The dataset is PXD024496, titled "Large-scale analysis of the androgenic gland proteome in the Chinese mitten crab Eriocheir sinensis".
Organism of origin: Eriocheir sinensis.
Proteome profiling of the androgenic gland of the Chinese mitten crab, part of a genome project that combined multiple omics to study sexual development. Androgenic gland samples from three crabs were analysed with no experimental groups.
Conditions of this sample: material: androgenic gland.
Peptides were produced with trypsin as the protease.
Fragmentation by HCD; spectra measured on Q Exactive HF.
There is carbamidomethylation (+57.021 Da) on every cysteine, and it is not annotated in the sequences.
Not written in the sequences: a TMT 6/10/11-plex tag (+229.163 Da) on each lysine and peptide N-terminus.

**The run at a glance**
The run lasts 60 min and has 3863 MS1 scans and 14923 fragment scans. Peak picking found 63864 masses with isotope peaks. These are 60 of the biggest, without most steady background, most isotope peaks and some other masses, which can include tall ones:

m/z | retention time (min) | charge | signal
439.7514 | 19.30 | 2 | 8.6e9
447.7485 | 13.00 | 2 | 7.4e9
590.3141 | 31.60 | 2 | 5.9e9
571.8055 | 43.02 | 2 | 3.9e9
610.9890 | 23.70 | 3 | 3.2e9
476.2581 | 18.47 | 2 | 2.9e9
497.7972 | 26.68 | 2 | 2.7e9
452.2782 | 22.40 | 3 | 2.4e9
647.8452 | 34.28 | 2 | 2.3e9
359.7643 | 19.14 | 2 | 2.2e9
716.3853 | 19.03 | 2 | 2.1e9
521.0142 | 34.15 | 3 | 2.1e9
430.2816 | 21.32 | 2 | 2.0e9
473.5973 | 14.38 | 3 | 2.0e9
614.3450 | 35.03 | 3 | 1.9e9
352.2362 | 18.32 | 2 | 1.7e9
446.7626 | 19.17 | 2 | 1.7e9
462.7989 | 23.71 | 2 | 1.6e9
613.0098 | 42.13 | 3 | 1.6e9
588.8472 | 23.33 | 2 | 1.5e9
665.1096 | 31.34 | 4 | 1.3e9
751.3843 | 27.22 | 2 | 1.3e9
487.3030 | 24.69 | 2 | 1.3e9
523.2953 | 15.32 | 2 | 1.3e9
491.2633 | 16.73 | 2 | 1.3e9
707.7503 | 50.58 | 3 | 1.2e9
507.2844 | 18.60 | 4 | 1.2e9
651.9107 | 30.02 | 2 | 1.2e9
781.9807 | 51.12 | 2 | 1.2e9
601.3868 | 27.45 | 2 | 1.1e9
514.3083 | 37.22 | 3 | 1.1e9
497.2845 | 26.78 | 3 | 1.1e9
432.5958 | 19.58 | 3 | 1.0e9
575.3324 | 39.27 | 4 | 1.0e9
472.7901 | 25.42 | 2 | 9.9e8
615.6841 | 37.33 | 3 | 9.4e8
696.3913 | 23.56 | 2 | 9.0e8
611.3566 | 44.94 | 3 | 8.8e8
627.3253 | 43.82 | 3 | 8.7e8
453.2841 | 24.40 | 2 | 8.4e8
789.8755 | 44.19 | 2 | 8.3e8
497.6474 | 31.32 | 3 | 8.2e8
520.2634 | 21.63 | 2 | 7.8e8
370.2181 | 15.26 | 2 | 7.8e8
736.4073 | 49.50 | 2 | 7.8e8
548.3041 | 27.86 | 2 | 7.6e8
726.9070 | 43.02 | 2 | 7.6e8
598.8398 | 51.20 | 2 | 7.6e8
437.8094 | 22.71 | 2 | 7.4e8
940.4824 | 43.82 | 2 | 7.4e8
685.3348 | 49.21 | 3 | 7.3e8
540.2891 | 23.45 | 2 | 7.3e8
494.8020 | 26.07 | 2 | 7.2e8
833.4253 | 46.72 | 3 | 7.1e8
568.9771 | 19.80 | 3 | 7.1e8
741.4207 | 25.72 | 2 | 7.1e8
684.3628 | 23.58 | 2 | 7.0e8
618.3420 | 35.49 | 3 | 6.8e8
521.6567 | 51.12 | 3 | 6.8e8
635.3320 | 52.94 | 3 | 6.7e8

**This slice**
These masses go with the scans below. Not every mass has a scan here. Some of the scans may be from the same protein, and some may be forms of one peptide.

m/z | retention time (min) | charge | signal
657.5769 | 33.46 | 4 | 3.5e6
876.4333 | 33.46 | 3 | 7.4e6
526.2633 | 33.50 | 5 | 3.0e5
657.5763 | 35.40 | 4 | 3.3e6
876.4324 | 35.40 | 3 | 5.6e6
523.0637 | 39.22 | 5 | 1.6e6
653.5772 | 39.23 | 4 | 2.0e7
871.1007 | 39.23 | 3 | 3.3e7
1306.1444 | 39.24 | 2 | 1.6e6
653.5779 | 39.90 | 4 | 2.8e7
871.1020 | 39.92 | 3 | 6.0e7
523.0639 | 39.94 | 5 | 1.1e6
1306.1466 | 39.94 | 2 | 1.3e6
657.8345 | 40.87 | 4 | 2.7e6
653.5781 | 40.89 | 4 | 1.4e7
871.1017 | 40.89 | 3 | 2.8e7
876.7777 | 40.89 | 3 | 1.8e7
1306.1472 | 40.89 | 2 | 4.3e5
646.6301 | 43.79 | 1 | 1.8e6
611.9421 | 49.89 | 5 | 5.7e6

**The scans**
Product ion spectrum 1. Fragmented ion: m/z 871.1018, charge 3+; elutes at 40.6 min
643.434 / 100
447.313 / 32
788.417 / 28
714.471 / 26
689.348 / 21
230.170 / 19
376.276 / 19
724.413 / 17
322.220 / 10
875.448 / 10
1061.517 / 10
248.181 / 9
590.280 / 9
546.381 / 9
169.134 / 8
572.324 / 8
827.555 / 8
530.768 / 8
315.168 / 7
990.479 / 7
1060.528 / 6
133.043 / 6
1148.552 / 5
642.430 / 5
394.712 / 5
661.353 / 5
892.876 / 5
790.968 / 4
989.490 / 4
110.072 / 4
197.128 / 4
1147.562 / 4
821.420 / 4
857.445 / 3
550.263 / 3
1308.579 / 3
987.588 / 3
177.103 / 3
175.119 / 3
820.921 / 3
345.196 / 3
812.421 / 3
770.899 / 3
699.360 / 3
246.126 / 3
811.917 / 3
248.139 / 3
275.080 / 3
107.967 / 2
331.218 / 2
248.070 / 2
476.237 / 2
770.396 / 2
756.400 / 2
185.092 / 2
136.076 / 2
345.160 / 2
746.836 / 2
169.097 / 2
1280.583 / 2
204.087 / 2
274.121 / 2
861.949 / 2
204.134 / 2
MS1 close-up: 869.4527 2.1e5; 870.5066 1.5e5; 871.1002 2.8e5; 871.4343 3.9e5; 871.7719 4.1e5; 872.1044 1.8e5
Peak annotations:
376.276 → y1+
447.313 → y2+
546.381 → y3+
643.434 → y4+
322.220 → y4++
714.471 → y5+
827.555 → y6+
987.588 → y7+
345.196 → b1+
476.237 → b2+
590.280 → b3+
689.348 → b4+
788.417 → b5+
875.448 → b6+
989.490 → b7+
1060.528 → b8+
1147.562 → b9+
857.445 → b6-H2O+
661.353 → a4+
169.097 → internal-AP
169.134 → internal-PV-CO
197.128 → internal-PV
246.126 → internal-CL-CO
248.070 → internal-SC
274.121 → internal-CL
345.160 → internal-MNV
133.043 → immonium C(cam)
230.170 → whole tag
ID: DMNVVSNASCTTN[+0.9840]CLAPVAK - moderate, 65%; else DMNVVSN[+0.9840]ASCTTNCLAPVAK - very weak, 20%

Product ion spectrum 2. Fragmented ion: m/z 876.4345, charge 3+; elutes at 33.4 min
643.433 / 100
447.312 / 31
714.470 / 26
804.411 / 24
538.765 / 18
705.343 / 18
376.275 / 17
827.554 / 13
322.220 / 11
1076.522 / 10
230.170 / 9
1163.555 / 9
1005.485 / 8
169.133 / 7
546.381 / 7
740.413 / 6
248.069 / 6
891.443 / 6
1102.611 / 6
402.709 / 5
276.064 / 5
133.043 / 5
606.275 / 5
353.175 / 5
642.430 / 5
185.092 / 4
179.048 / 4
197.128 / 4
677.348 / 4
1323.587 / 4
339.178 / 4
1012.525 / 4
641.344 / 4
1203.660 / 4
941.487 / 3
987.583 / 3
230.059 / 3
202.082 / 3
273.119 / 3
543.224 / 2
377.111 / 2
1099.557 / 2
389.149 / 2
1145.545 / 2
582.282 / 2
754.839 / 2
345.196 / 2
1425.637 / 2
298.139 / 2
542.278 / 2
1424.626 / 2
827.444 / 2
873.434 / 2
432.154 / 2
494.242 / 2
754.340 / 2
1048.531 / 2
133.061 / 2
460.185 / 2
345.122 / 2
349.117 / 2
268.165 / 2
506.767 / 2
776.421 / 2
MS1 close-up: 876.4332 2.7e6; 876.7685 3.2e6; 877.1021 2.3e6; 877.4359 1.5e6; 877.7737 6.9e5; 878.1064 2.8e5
Peak annotations:
376.275 → y1+
447.312 → y2+
546.381 → y3+
643.433 → y4+
322.220 → y4++
714.470 → y5+
827.554 → y6+
987.583 → y7+
1102.611 → y8+
1203.660 → y9+
345.196 → b1+
606.275 → b3+
705.343 → b4+
804.411 → b5+
891.443 → b6+
1005.485 → b7+
1076.522 → b8+
1163.555 → b9+
1323.587 → b10+
1424.626 → b11+
542.278 → b3-CH4SO+
641.344 → b4-CH4SO+
740.413 → b5-CH4SO+
827.444 → b6-CH4SO+
873.434 → b6-H2O+
941.487 → b7-CH4SO+
1012.525 → b8-CH4SO+
1099.557 → b9-CH4SO+
1145.545 → b9-H2O+
677.348 → a4+
776.421 → a5+
1048.531 → a8+
169.133 → internal-PV-CO
197.128 → internal-PV
202.082 → internal-SN
230.059 → internal-SC-H2O
248.069 → internal-SC
268.165 → internal-APV
273.119 → internal-SNA
276.064 → internal-N[+0.9840]C
349.117 → internal-SCT
377.111 → internal-TN[+0.9840]C
389.149 → internal-N[+0.9840]CL
460.185 → internal-N[+0.9840]CLA
133.043 → immonium C(cam)
230.170 → whole tag
1425.637 → b11+ 13C
ID: DM[+15.9949]NVVSNASCTTN[+0.9840]CLAPVAK - strong, 90%

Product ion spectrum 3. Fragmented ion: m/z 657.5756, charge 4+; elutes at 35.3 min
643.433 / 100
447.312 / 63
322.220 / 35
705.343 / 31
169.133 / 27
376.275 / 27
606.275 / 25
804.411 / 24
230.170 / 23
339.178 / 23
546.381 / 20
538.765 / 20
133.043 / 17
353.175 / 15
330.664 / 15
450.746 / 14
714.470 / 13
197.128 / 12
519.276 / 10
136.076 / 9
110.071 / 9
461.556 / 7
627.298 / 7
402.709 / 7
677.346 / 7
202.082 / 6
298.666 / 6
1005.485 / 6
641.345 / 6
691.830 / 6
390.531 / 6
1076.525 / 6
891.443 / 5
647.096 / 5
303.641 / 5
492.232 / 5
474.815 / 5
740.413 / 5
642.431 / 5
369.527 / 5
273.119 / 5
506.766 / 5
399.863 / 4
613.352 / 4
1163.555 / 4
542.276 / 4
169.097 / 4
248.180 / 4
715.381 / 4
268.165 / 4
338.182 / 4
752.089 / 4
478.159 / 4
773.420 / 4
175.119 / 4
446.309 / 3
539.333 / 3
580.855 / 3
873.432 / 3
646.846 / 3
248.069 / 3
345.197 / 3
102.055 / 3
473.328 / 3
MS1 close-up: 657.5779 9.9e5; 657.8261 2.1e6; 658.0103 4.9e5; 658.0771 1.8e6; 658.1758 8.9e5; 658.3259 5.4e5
The same neutral mass as scan 2, at another charge, but 2 min later. The peaks in common include scan 2's b8+, b9+, y1+, y2+, y3+, y4+, y4++ and y5+.
Peak annotations:
376.275 → y1+
447.312 → y2+
546.381 → y3+
643.433 → y4+
322.220 → y4++
714.470 → y5+
345.197 → b1+
492.232 → b2+
606.275 → b3+
705.343 → b4+
804.411 → b5+
891.443 → b6+
1005.485 → b7+
1076.525 → b8+
1163.555 → b9+
542.276 → b3-CH4SO+
641.345 → b4-CH4SO+
740.413 → b5-CH4SO+
873.432 → b6-H2O+
677.346 → a4+
169.097 → internal-AP
169.133 → internal-PV-CO
197.128 → internal-PV
202.082 → internal-SN
248.069 → internal-SC
268.165 → internal-APV
273.119 → internal-SNA
478.159 → internal-CTTN[+0.9840]
133.043 → immonium C(cam)
230.170 → whole tag
ID: DM[+15.9949]NVVSNASCTTN[+0.9840]CLAPVAK - strong, 85%

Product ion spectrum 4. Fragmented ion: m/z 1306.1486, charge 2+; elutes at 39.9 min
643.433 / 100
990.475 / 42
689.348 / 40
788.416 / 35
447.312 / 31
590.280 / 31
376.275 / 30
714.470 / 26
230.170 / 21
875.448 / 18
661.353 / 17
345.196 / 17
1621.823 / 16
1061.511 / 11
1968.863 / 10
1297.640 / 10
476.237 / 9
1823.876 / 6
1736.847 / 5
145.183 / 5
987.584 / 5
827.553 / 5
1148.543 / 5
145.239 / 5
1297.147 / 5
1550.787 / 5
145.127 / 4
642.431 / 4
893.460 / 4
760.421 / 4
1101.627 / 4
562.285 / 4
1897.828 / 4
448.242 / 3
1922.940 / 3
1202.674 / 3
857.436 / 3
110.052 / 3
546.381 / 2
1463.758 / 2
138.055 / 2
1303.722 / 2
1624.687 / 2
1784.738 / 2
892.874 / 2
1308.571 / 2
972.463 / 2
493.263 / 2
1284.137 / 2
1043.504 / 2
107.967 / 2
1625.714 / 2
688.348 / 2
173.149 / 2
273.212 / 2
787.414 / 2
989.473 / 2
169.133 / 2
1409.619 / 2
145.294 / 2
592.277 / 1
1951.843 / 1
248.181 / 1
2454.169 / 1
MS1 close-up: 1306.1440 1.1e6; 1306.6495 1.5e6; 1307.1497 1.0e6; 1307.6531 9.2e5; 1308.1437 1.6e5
Against scan 3, this peptide measures about 15.99 Da lighter. Shared peaks include scan 3's b1+, y1+, y2+, y3+, y4+ and y5+. Shifted by that mass: that scan's b2+ to 476.237, b3+ to 590.280, b4+ to 689.348, b5+ to 788.416, b6+ to 875.448.
Peak annotations:
376.275 → y1+
447.312 → y2+
546.381 → y3+
643.433 → y4+
714.470 → y5+
827.553 → y6+
987.584 → y7+
1101.627 → y8+
1202.674 → y9+
1303.722 → y10+
1463.758 → y11+
1550.787 → y12+
1621.823 → y13+
1736.847 → y14+
1823.876 → y15+
1922.940 → y16+
345.196 → b1+
476.237 → b2+
590.280 → b3+
689.348 → b4+
788.416 → b5+
875.448 → b6+
990.475 → b7+
1061.511 → b8+
1148.543 → b9+
1308.571 → b10+
1409.619 → b11+
1784.738 → b14+
1897.828 → b15+
1968.863 → b16+
857.436 → b6-H2O+
972.463 → b7-H2O+
1043.504 → b8-H2O+
1951.843 → b16-NH3+
448.242 → a2+
562.285 → a3+
661.353 → a4+
760.421 → a5+
1297.147 → p-H2O++
1297.640 → p-NH3++
230.170 → whole tag
ID: DMNVVSN[+0.9840]ASCTTNCLAPVAK - very strong, 99%

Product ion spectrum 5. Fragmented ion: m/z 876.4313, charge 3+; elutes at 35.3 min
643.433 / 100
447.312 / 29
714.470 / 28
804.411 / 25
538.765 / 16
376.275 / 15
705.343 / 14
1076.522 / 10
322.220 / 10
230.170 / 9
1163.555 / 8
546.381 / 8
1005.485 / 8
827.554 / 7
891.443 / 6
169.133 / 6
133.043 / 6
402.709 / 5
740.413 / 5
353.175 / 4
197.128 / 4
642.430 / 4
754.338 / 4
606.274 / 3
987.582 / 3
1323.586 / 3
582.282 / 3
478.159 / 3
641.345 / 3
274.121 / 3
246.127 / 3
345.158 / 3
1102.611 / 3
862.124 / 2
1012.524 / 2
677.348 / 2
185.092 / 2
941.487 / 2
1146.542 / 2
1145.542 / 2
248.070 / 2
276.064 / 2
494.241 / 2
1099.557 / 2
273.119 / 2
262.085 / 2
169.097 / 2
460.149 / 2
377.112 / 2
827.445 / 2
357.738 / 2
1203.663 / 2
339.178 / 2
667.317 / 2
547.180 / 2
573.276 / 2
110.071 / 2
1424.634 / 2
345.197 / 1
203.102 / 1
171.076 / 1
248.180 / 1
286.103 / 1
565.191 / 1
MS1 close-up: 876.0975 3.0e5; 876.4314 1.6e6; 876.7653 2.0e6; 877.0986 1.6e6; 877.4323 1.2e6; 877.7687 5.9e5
The same neutral mass as scan 3, at another charge and at about the same time. Shared peaks include scan 3's b8+, b9+, y1+, y2+, y3+, y4+, y4++ and y5+.
Peak annotations:
376.275 → y1+
447.312 → y2+
546.381 → y3+
643.433 → y4+
322.220 → y4++
714.470 → y5+
357.738 → y5++
827.554 → y6+
987.582 → y7+
1102.611 → y8+
1203.663 → y9+
345.197 → b1+
606.274 → b3+
705.343 → b4+
804.411 → b5+
891.443 → b6+
1005.485 → b7+
1076.522 → b8+
1163.555 → b9+
1323.586 → b10+
1424.634 → b11+
641.345 → b4-CH4SO+
740.413 → b5-CH4SO+
827.445 → b6-CH4SO+
941.487 → b7-CH4SO+
1012.524 → b8-CH4SO+
1099.557 → b9-CH4SO+
1145.542 → b9-H2O+
677.348 → a4+
169.097 → internal-AP
169.133 → internal-PV-CO
185.092 → internal-TT-H2O
197.128 → internal-PV
203.102 → internal-TT
246.127 → internal-CL-CO
248.070 → internal-SC
262.085 → internal-M[+15.9949]N
273.119 → internal-SNA
274.121 → internal-CL
276.064 → internal-N[+0.9840]C
345.158 → internal-CLA
377.112 → internal-TN[+0.9840]C
478.159 → internal-CTTN[+0.9840]
133.043 → immonium C(cam)
230.170 → whole tag
1146.542 → b9-H2O+ 13C
ID: DM[+15.9949]NVVSNASCTTN[+0.9840]CLAPVAK - very strong, 99%

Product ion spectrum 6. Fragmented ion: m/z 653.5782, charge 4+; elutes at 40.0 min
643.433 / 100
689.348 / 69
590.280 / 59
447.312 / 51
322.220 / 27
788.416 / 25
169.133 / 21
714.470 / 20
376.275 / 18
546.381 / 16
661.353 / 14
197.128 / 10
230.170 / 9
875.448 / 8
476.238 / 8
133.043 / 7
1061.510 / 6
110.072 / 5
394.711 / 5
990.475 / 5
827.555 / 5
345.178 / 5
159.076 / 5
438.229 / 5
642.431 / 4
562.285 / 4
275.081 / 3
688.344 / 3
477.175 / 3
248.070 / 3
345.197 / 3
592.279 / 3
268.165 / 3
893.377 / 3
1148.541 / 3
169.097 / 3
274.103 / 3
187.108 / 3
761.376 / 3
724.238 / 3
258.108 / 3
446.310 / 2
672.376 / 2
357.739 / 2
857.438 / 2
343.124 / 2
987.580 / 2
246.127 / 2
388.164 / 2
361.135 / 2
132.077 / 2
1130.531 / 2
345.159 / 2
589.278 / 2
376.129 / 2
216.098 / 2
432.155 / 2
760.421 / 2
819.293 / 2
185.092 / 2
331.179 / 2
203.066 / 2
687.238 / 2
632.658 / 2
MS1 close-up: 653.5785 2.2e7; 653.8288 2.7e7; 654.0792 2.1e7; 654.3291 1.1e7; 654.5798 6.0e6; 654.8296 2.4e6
The same neutral mass as scan 4, at another charge and at about the same time. The peaks in common include that scan's b9+, y1+, y2+, y3+, y4+, y5+, y6+ and y7+.
Peak annotations:
376.275 → y1+
447.312 → y2+
546.381 → y3+
643.433 → y4+
322.220 → y4++
714.470 → y5+
357.739 → y5++
827.555 → y6+
987.580 → y7+
345.197 → b1+
476.238 → b2+
590.280 → b3+
689.348 → b4+
788.416 → b5+
875.448 → b6+
990.475 → b7+
1061.510 → b8+
1148.541 → b9+
857.438 → b6-H2O+
1130.531 → b9-H2O+
562.285 → a3+
661.353 → a4+
760.421 → a5+
159.076 → internal-AS
169.097 → internal-AP
169.133 → internal-PV-CO
187.108 → internal-VS
197.128 → internal-PV
203.066 → internal-SN[+0.9840]
216.098 → internal-TN
248.070 → internal-SC
268.165 → internal-APV
274.103 → internal-SN[+0.9840]A
275.081 → internal-NC
345.159 → internal-MNV
361.135 → internal-SN[+0.9840]AS
376.129 → internal-TNC
388.164 → internal-NCL
477.175 → internal-CTTN
133.043 → immonium C(cam)
230.170 → whole tag
ID: DMNVVSN[+0.9840]ASCTTNCLAPVAK - very strong, 99%

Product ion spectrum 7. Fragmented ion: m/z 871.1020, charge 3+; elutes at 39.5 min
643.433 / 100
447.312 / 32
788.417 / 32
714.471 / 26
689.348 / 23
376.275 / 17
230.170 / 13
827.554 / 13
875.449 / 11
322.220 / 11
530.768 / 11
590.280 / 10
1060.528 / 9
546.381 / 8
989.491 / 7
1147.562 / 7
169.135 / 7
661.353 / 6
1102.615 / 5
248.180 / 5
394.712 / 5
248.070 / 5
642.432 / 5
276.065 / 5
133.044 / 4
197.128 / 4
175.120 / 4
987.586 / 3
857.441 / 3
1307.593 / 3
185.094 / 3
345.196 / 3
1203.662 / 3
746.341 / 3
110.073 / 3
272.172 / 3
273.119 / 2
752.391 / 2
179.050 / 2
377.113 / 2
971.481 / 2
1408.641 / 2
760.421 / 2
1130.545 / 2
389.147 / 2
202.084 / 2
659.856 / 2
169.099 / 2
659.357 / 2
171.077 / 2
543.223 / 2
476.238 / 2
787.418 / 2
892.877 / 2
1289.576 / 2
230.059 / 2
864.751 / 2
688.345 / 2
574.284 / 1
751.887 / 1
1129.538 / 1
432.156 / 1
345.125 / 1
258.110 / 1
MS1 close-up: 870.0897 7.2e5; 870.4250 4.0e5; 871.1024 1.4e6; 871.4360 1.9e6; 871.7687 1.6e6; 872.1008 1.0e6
Same neutral mass as scan 6, in a different charge state. A modification may sit on another residue here, which would move the fragments between the two sites. Recurring here: scan 6's y1+, y2+, y3+, y4+, y4++, y5+, y6+ and y7+.
Peak annotations:
376.275 → y1+
447.312 → y2+
546.381 → y3+
643.433 → y4+
322.220 → y4++
714.471 → y5+
827.554 → y6+
987.586 → y7+
1102.615 → y8+
1203.662 → y9+
345.196 → b1+
476.238 → b2+
590.280 → b3+
689.348 → b4+
788.417 → b5+
875.449 → b6+
989.491 → b7+
1060.528 → b8+
1147.562 → b9+
1307.593 → b10+
1408.641 → b11+
857.441 → b6-H2O+
971.481 → b7-H2O+
1289.576 → b10-H2O+
661.353 → a4+
760.421 → a5+
169.099 → internal-AP
169.135 → internal-PV-CO
197.128 → internal-PV
202.084 → internal-SN
230.059 → internal-SC-H2O
248.070 → internal-SC
273.119 → internal-SNA
276.065 → internal-N[+0.9840]C
377.113 → internal-TN[+0.9840]C
389.147 → internal-N[+0.9840]CL
133.044 → immonium C(cam)
230.170 → whole tag
ID: DMNVVSNASCTTN[+0.9840]CLAPVAK - strong, 90%

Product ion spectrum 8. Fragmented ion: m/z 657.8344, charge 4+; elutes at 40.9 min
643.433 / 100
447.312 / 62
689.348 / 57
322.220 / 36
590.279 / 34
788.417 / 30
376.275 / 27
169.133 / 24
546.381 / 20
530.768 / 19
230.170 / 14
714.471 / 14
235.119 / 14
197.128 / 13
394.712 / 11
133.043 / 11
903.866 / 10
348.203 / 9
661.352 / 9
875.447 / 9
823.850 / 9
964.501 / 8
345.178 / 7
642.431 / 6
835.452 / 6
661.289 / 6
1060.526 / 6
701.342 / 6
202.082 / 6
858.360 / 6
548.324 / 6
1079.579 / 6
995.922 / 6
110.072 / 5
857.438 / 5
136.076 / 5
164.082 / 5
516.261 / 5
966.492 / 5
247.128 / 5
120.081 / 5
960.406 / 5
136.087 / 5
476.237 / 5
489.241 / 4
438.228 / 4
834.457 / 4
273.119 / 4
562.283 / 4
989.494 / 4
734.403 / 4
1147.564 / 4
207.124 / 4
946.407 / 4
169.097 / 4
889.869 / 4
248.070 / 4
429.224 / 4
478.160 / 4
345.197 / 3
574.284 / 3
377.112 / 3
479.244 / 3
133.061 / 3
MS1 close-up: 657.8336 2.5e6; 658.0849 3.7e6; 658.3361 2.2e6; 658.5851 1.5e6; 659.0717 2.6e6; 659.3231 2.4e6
Peak annotations:
376.275 → y1+
447.312 → y2+
546.381 → y3+
345.197 → b1+
476.237 → b2+
590.279 → b3+
689.348 → b4+
788.417 → b5+
875.447 → b6+
989.494 → b7+
1060.526 → b8+
1147.564 → b9+
857.438 → b6-H2O+
562.283 → a3+
661.352 → a4+
273.119 → internal-SNA
133.043 → immonium C(cam)
230.170 → whole tag
ID: DMNVVSNASCTTNCLAP[+15.9949]VAK isolated at M+2 - strong, 90%

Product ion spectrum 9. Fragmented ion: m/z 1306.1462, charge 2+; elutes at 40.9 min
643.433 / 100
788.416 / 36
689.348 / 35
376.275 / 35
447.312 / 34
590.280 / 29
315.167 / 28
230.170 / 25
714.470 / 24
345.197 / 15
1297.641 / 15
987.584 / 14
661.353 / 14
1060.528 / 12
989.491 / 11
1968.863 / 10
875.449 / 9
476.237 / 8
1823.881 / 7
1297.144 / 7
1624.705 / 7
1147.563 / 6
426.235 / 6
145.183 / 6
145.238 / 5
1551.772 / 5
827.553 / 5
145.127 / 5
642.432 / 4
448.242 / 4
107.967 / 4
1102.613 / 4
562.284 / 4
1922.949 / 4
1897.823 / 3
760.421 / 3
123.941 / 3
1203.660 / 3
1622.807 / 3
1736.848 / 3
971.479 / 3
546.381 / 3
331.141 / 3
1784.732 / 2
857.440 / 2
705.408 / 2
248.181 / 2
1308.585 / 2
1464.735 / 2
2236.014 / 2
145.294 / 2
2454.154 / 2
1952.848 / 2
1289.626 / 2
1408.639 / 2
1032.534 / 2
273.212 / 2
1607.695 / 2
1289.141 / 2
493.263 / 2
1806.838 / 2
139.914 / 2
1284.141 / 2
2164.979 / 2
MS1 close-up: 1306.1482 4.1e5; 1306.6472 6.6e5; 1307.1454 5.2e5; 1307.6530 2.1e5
Same precursor as scan 4. A modification may sit on another residue here, which would move the fragments between the two sites. Recurring here: scan 4's y3+, y4+, y5+, y6+, y7+, y14+, y15+ and y16+.
Peak annotations:
376.275 → y1+
447.312 → y2+
546.381 → y3+
643.433 → y4+
714.470 → y5+
827.553 → y6+
987.584 → y7+
1102.613 → y8+
1203.660 → y9+
1464.735 → y11+
1551.772 → y12+
1622.807 → y13+
1736.848 → y14+
1823.881 → y15+
1922.949 → y16+
345.197 → b1+
476.237 → b2+
590.280 → b3+
689.348 → b4+
788.416 → b5+
875.449 → b6+
989.491 → b7+
1060.528 → b8+
1147.563 → b9+
1408.639 → b11+
1624.705 → b13+
1784.732 → b14+
1897.823 → b15+
1968.863 → b16+
2164.979 → b18+
2236.014 → b19+
1806.838 → y15-NH3+
857.440 → b6-H2O+
971.479 → b7-H2O+
1607.695 → b13-NH3+
448.242 → a2+
562.284 → a3+
661.353 → a4+
760.421 → a5+
1032.534 → a8+
1297.144 → p-H2O++
1297.641 → p-NH3++
230.170 → whole tag
ID: DMNVVSNASCTTN[+0.9840]CLAPVAK - very strong, 99%

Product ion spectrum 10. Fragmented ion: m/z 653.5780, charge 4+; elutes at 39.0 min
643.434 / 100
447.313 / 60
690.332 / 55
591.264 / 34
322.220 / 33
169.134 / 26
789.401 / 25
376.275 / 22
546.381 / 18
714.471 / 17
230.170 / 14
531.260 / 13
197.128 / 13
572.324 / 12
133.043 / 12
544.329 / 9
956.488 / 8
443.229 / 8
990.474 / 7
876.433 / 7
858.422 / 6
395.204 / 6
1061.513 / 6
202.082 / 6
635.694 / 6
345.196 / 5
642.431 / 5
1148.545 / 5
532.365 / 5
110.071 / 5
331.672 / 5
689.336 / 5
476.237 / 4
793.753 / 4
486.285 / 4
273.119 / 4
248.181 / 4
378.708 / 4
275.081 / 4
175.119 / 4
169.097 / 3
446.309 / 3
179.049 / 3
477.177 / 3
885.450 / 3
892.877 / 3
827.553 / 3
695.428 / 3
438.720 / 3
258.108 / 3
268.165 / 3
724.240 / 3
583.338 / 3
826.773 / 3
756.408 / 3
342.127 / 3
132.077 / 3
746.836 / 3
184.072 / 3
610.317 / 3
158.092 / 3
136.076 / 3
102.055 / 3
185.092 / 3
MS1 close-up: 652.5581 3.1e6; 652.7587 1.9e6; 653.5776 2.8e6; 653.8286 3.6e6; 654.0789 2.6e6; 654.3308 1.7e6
Same neutral mass as scan 4, in a different charge state. A modification may sit on another residue here, which would move the fragments between the two sites. Recurring here: scan 4's b8+, b9+, y1+, y2+, y3+, y4+, y5+ and y6+.
Peak annotations:
376.275 → y1+
447.313 → y2+
546.381 → y3+
643.434 → y4+
322.220 → y4++
714.471 → y5+
827.553 → y6+
345.196 → b1+
476.237 → b2+
591.264 → b3+
690.332 → b4+
789.401 → b5+
876.433 → b6+
990.474 → b7+
1061.513 → b8+
1148.545 → b9+
858.422 → b6-H2O+
169.097 → internal-AP
169.134 → internal-PV-CO
184.072 → internal-SN-H2O
197.128 → internal-PV
202.082 → internal-SN
268.165 → internal-APV
273.119 → internal-SNA
275.081 → internal-NC
477.177 → internal-CTTN
133.043 → immonium C(cam)
230.170 → whole tag
ID: DMN[+0.9840]VVSNASCTTNCLAPVAK - very strong, 99%

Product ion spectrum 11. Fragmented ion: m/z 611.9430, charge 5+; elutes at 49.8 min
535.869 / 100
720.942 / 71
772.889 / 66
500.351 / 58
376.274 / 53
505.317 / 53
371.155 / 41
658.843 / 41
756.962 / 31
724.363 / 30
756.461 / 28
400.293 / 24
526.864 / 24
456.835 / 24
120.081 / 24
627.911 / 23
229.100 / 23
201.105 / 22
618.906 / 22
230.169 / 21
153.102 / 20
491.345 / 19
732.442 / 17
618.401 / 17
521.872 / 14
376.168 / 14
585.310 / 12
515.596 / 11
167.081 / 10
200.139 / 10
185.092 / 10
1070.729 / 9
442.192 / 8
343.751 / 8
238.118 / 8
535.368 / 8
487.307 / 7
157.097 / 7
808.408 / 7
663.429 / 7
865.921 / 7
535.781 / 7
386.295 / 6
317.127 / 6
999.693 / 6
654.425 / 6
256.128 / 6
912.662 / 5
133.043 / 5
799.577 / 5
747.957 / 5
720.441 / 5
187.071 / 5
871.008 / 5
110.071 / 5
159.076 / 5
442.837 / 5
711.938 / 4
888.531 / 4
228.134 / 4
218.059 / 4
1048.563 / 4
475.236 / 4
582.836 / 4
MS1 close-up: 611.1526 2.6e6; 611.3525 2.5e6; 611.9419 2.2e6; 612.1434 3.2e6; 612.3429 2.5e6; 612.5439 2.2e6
Peak annotations: none
ID: no peptide assigned

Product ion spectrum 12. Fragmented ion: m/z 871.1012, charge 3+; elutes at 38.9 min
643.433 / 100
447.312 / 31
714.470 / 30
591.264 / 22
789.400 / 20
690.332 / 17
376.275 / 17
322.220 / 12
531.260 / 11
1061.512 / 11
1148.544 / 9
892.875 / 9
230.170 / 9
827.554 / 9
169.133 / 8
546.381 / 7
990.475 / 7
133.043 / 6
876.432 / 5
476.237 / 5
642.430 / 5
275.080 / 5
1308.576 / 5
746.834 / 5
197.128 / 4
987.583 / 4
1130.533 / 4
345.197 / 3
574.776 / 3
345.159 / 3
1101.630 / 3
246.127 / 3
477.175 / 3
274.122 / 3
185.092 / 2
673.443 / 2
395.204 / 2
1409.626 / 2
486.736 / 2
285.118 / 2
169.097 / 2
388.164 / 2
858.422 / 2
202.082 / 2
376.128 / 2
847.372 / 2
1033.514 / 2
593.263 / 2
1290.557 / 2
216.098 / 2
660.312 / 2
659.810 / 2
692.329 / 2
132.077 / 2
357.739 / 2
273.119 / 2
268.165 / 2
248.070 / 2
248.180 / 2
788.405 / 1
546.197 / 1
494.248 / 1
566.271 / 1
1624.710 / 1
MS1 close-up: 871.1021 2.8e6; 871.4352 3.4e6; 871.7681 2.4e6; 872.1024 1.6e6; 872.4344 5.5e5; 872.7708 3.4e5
Same neutral mass as scan 4, at another charge. A modification may sit on another residue here, which would move the fragments between the two sites. Shared peaks include scan 4's y1+, y2+, y3+, y4+, y5+, y6+, y7+ and y8+.
Peak annotations:
376.275 → y1+
447.312 → y2+
546.381 → y3+
643.433 → y4+
322.220 → y4++
714.470 → y5+
357.739 → y5++
827.554 → y6+
987.583 → y7+
1101.630 → y8+
345.197 → b1+
476.237 → b2+
591.264 → b3+
690.332 → b4+
789.400 → b5+
876.432 → b6+
990.475 → b7+
1061.512 → b8+
1148.544 → b9+
1308.576 → b10+
1409.626 → b11+
1624.710 → b13+
858.422 → b6-H2O+
1130.533 → b9-H2O+
1290.557 → b10-H2O+
1033.514 → a8+
169.097 → internal-AP
169.133 → internal-PV-CO
197.128 → internal-PV
202.082 → internal-SN
216.098 → internal-TN
246.127 → internal-CL-CO
248.070 → internal-SC
268.165 → internal-APV
273.119 → internal-SNA
274.122 → internal-CL
275.080 → internal-NC
345.159 → internal-CLA
376.128 → internal-TNC
388.164 → internal-NCL
477.175 → internal-CTTN
133.043 → immonium C(cam)
230.170 → whole tag
ID: DMN[+0.9840]VVSNASCTTNCLAPVAK - very strong, 99%

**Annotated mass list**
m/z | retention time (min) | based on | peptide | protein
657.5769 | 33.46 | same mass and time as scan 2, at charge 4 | DM[+15.9949]NVVSNASCTTN[+0.9840]CLAPVAK | Glyceraldehyde-3-phosphate dehydrogenase (D7RF64)
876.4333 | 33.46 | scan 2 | DM[+15.9949]NVVSNASCTTN[+0.9840]CLAPVAK | Glyceraldehyde-3-phosphate dehydrogenase (D7RF64)
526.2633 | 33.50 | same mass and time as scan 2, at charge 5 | DM[+15.9949]NVVSNASCTTN[+0.9840]CLAPVAK | Glyceraldehyde-3-phosphate dehydrogenase (D7RF64)
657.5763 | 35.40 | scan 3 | DM[+15.9949]NVVSNASCTTN[+0.9840]CLAPVAK | Glyceraldehyde-3-phosphate dehydrogenase (D7RF64)
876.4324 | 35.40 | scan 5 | DM[+15.9949]NVVSNASCTTN[+0.9840]CLAPVAK | Glyceraldehyde-3-phosphate dehydrogenase (D7RF64)
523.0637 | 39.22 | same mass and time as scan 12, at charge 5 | DMN[+0.9840]VVSNASCTTNCLAPVAK | Glyceraldehyde-3-phosphate dehydrogenase (D7RF64)
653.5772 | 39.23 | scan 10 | DMN[+0.9840]VVSNASCTTNCLAPVAK | Glyceraldehyde-3-phosphate dehydrogenase (D7RF64)
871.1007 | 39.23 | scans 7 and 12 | DMN[+0.9840]VVSNASCTTNCLAPVAK | Glyceraldehyde-3-phosphate dehydrogenase (D7RF64)
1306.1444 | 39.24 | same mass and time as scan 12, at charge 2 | DMN[+0.9840]VVSNASCTTNCLAPVAK | Glyceraldehyde-3-phosphate dehydrogenase (D7RF64)
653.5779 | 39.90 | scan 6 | DMNVVSN[+0.9840]ASCTTNCLAPVAK | Glyceraldehyde-3-phosphate dehydrogenase (D7RF64)
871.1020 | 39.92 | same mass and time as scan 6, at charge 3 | DMNVVSN[+0.9840]ASCTTNCLAPVAK | Glyceraldehyde-3-phosphate dehydrogenase (D7RF64)
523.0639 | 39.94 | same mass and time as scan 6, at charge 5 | DMNVVSN[+0.9840]ASCTTNCLAPVAK | Glyceraldehyde-3-phosphate dehydrogenase (D7RF64)
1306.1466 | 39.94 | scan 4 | DMNVVSN[+0.9840]ASCTTNCLAPVAK | Glyceraldehyde-3-phosphate dehydrogenase (D7RF64)
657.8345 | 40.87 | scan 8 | DMNVVSNASCTTNCLAP[+15.9949]VAK isolated at M+2 | Glyceraldehyde-3-phosphate dehydrogenase (D7RF64)
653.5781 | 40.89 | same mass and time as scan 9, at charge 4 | DMNVVSNASCTTN[+0.9840]CLAPVAK | Glyceraldehyde-3-phosphate dehydrogenase (D7RF64)
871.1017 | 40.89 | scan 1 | DMNVVSNASCTTN[+0.9840]CLAPVAK (site uncertain) | Glyceraldehyde-3-phosphate dehydrogenase (D7RF64)
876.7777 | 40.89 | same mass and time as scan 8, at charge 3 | DMNVVSNASCTTNCLAP[+15.9949]VAK isolated at M+2 | Glyceraldehyde-3-phosphate dehydrogenase (D7RF64)
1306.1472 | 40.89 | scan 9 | DMNVVSNASCTTN[+0.9840]CLAPVAK | Glyceraldehyde-3-phosphate dehydrogenase (D7RF64)
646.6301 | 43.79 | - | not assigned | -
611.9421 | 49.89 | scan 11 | not assigned | -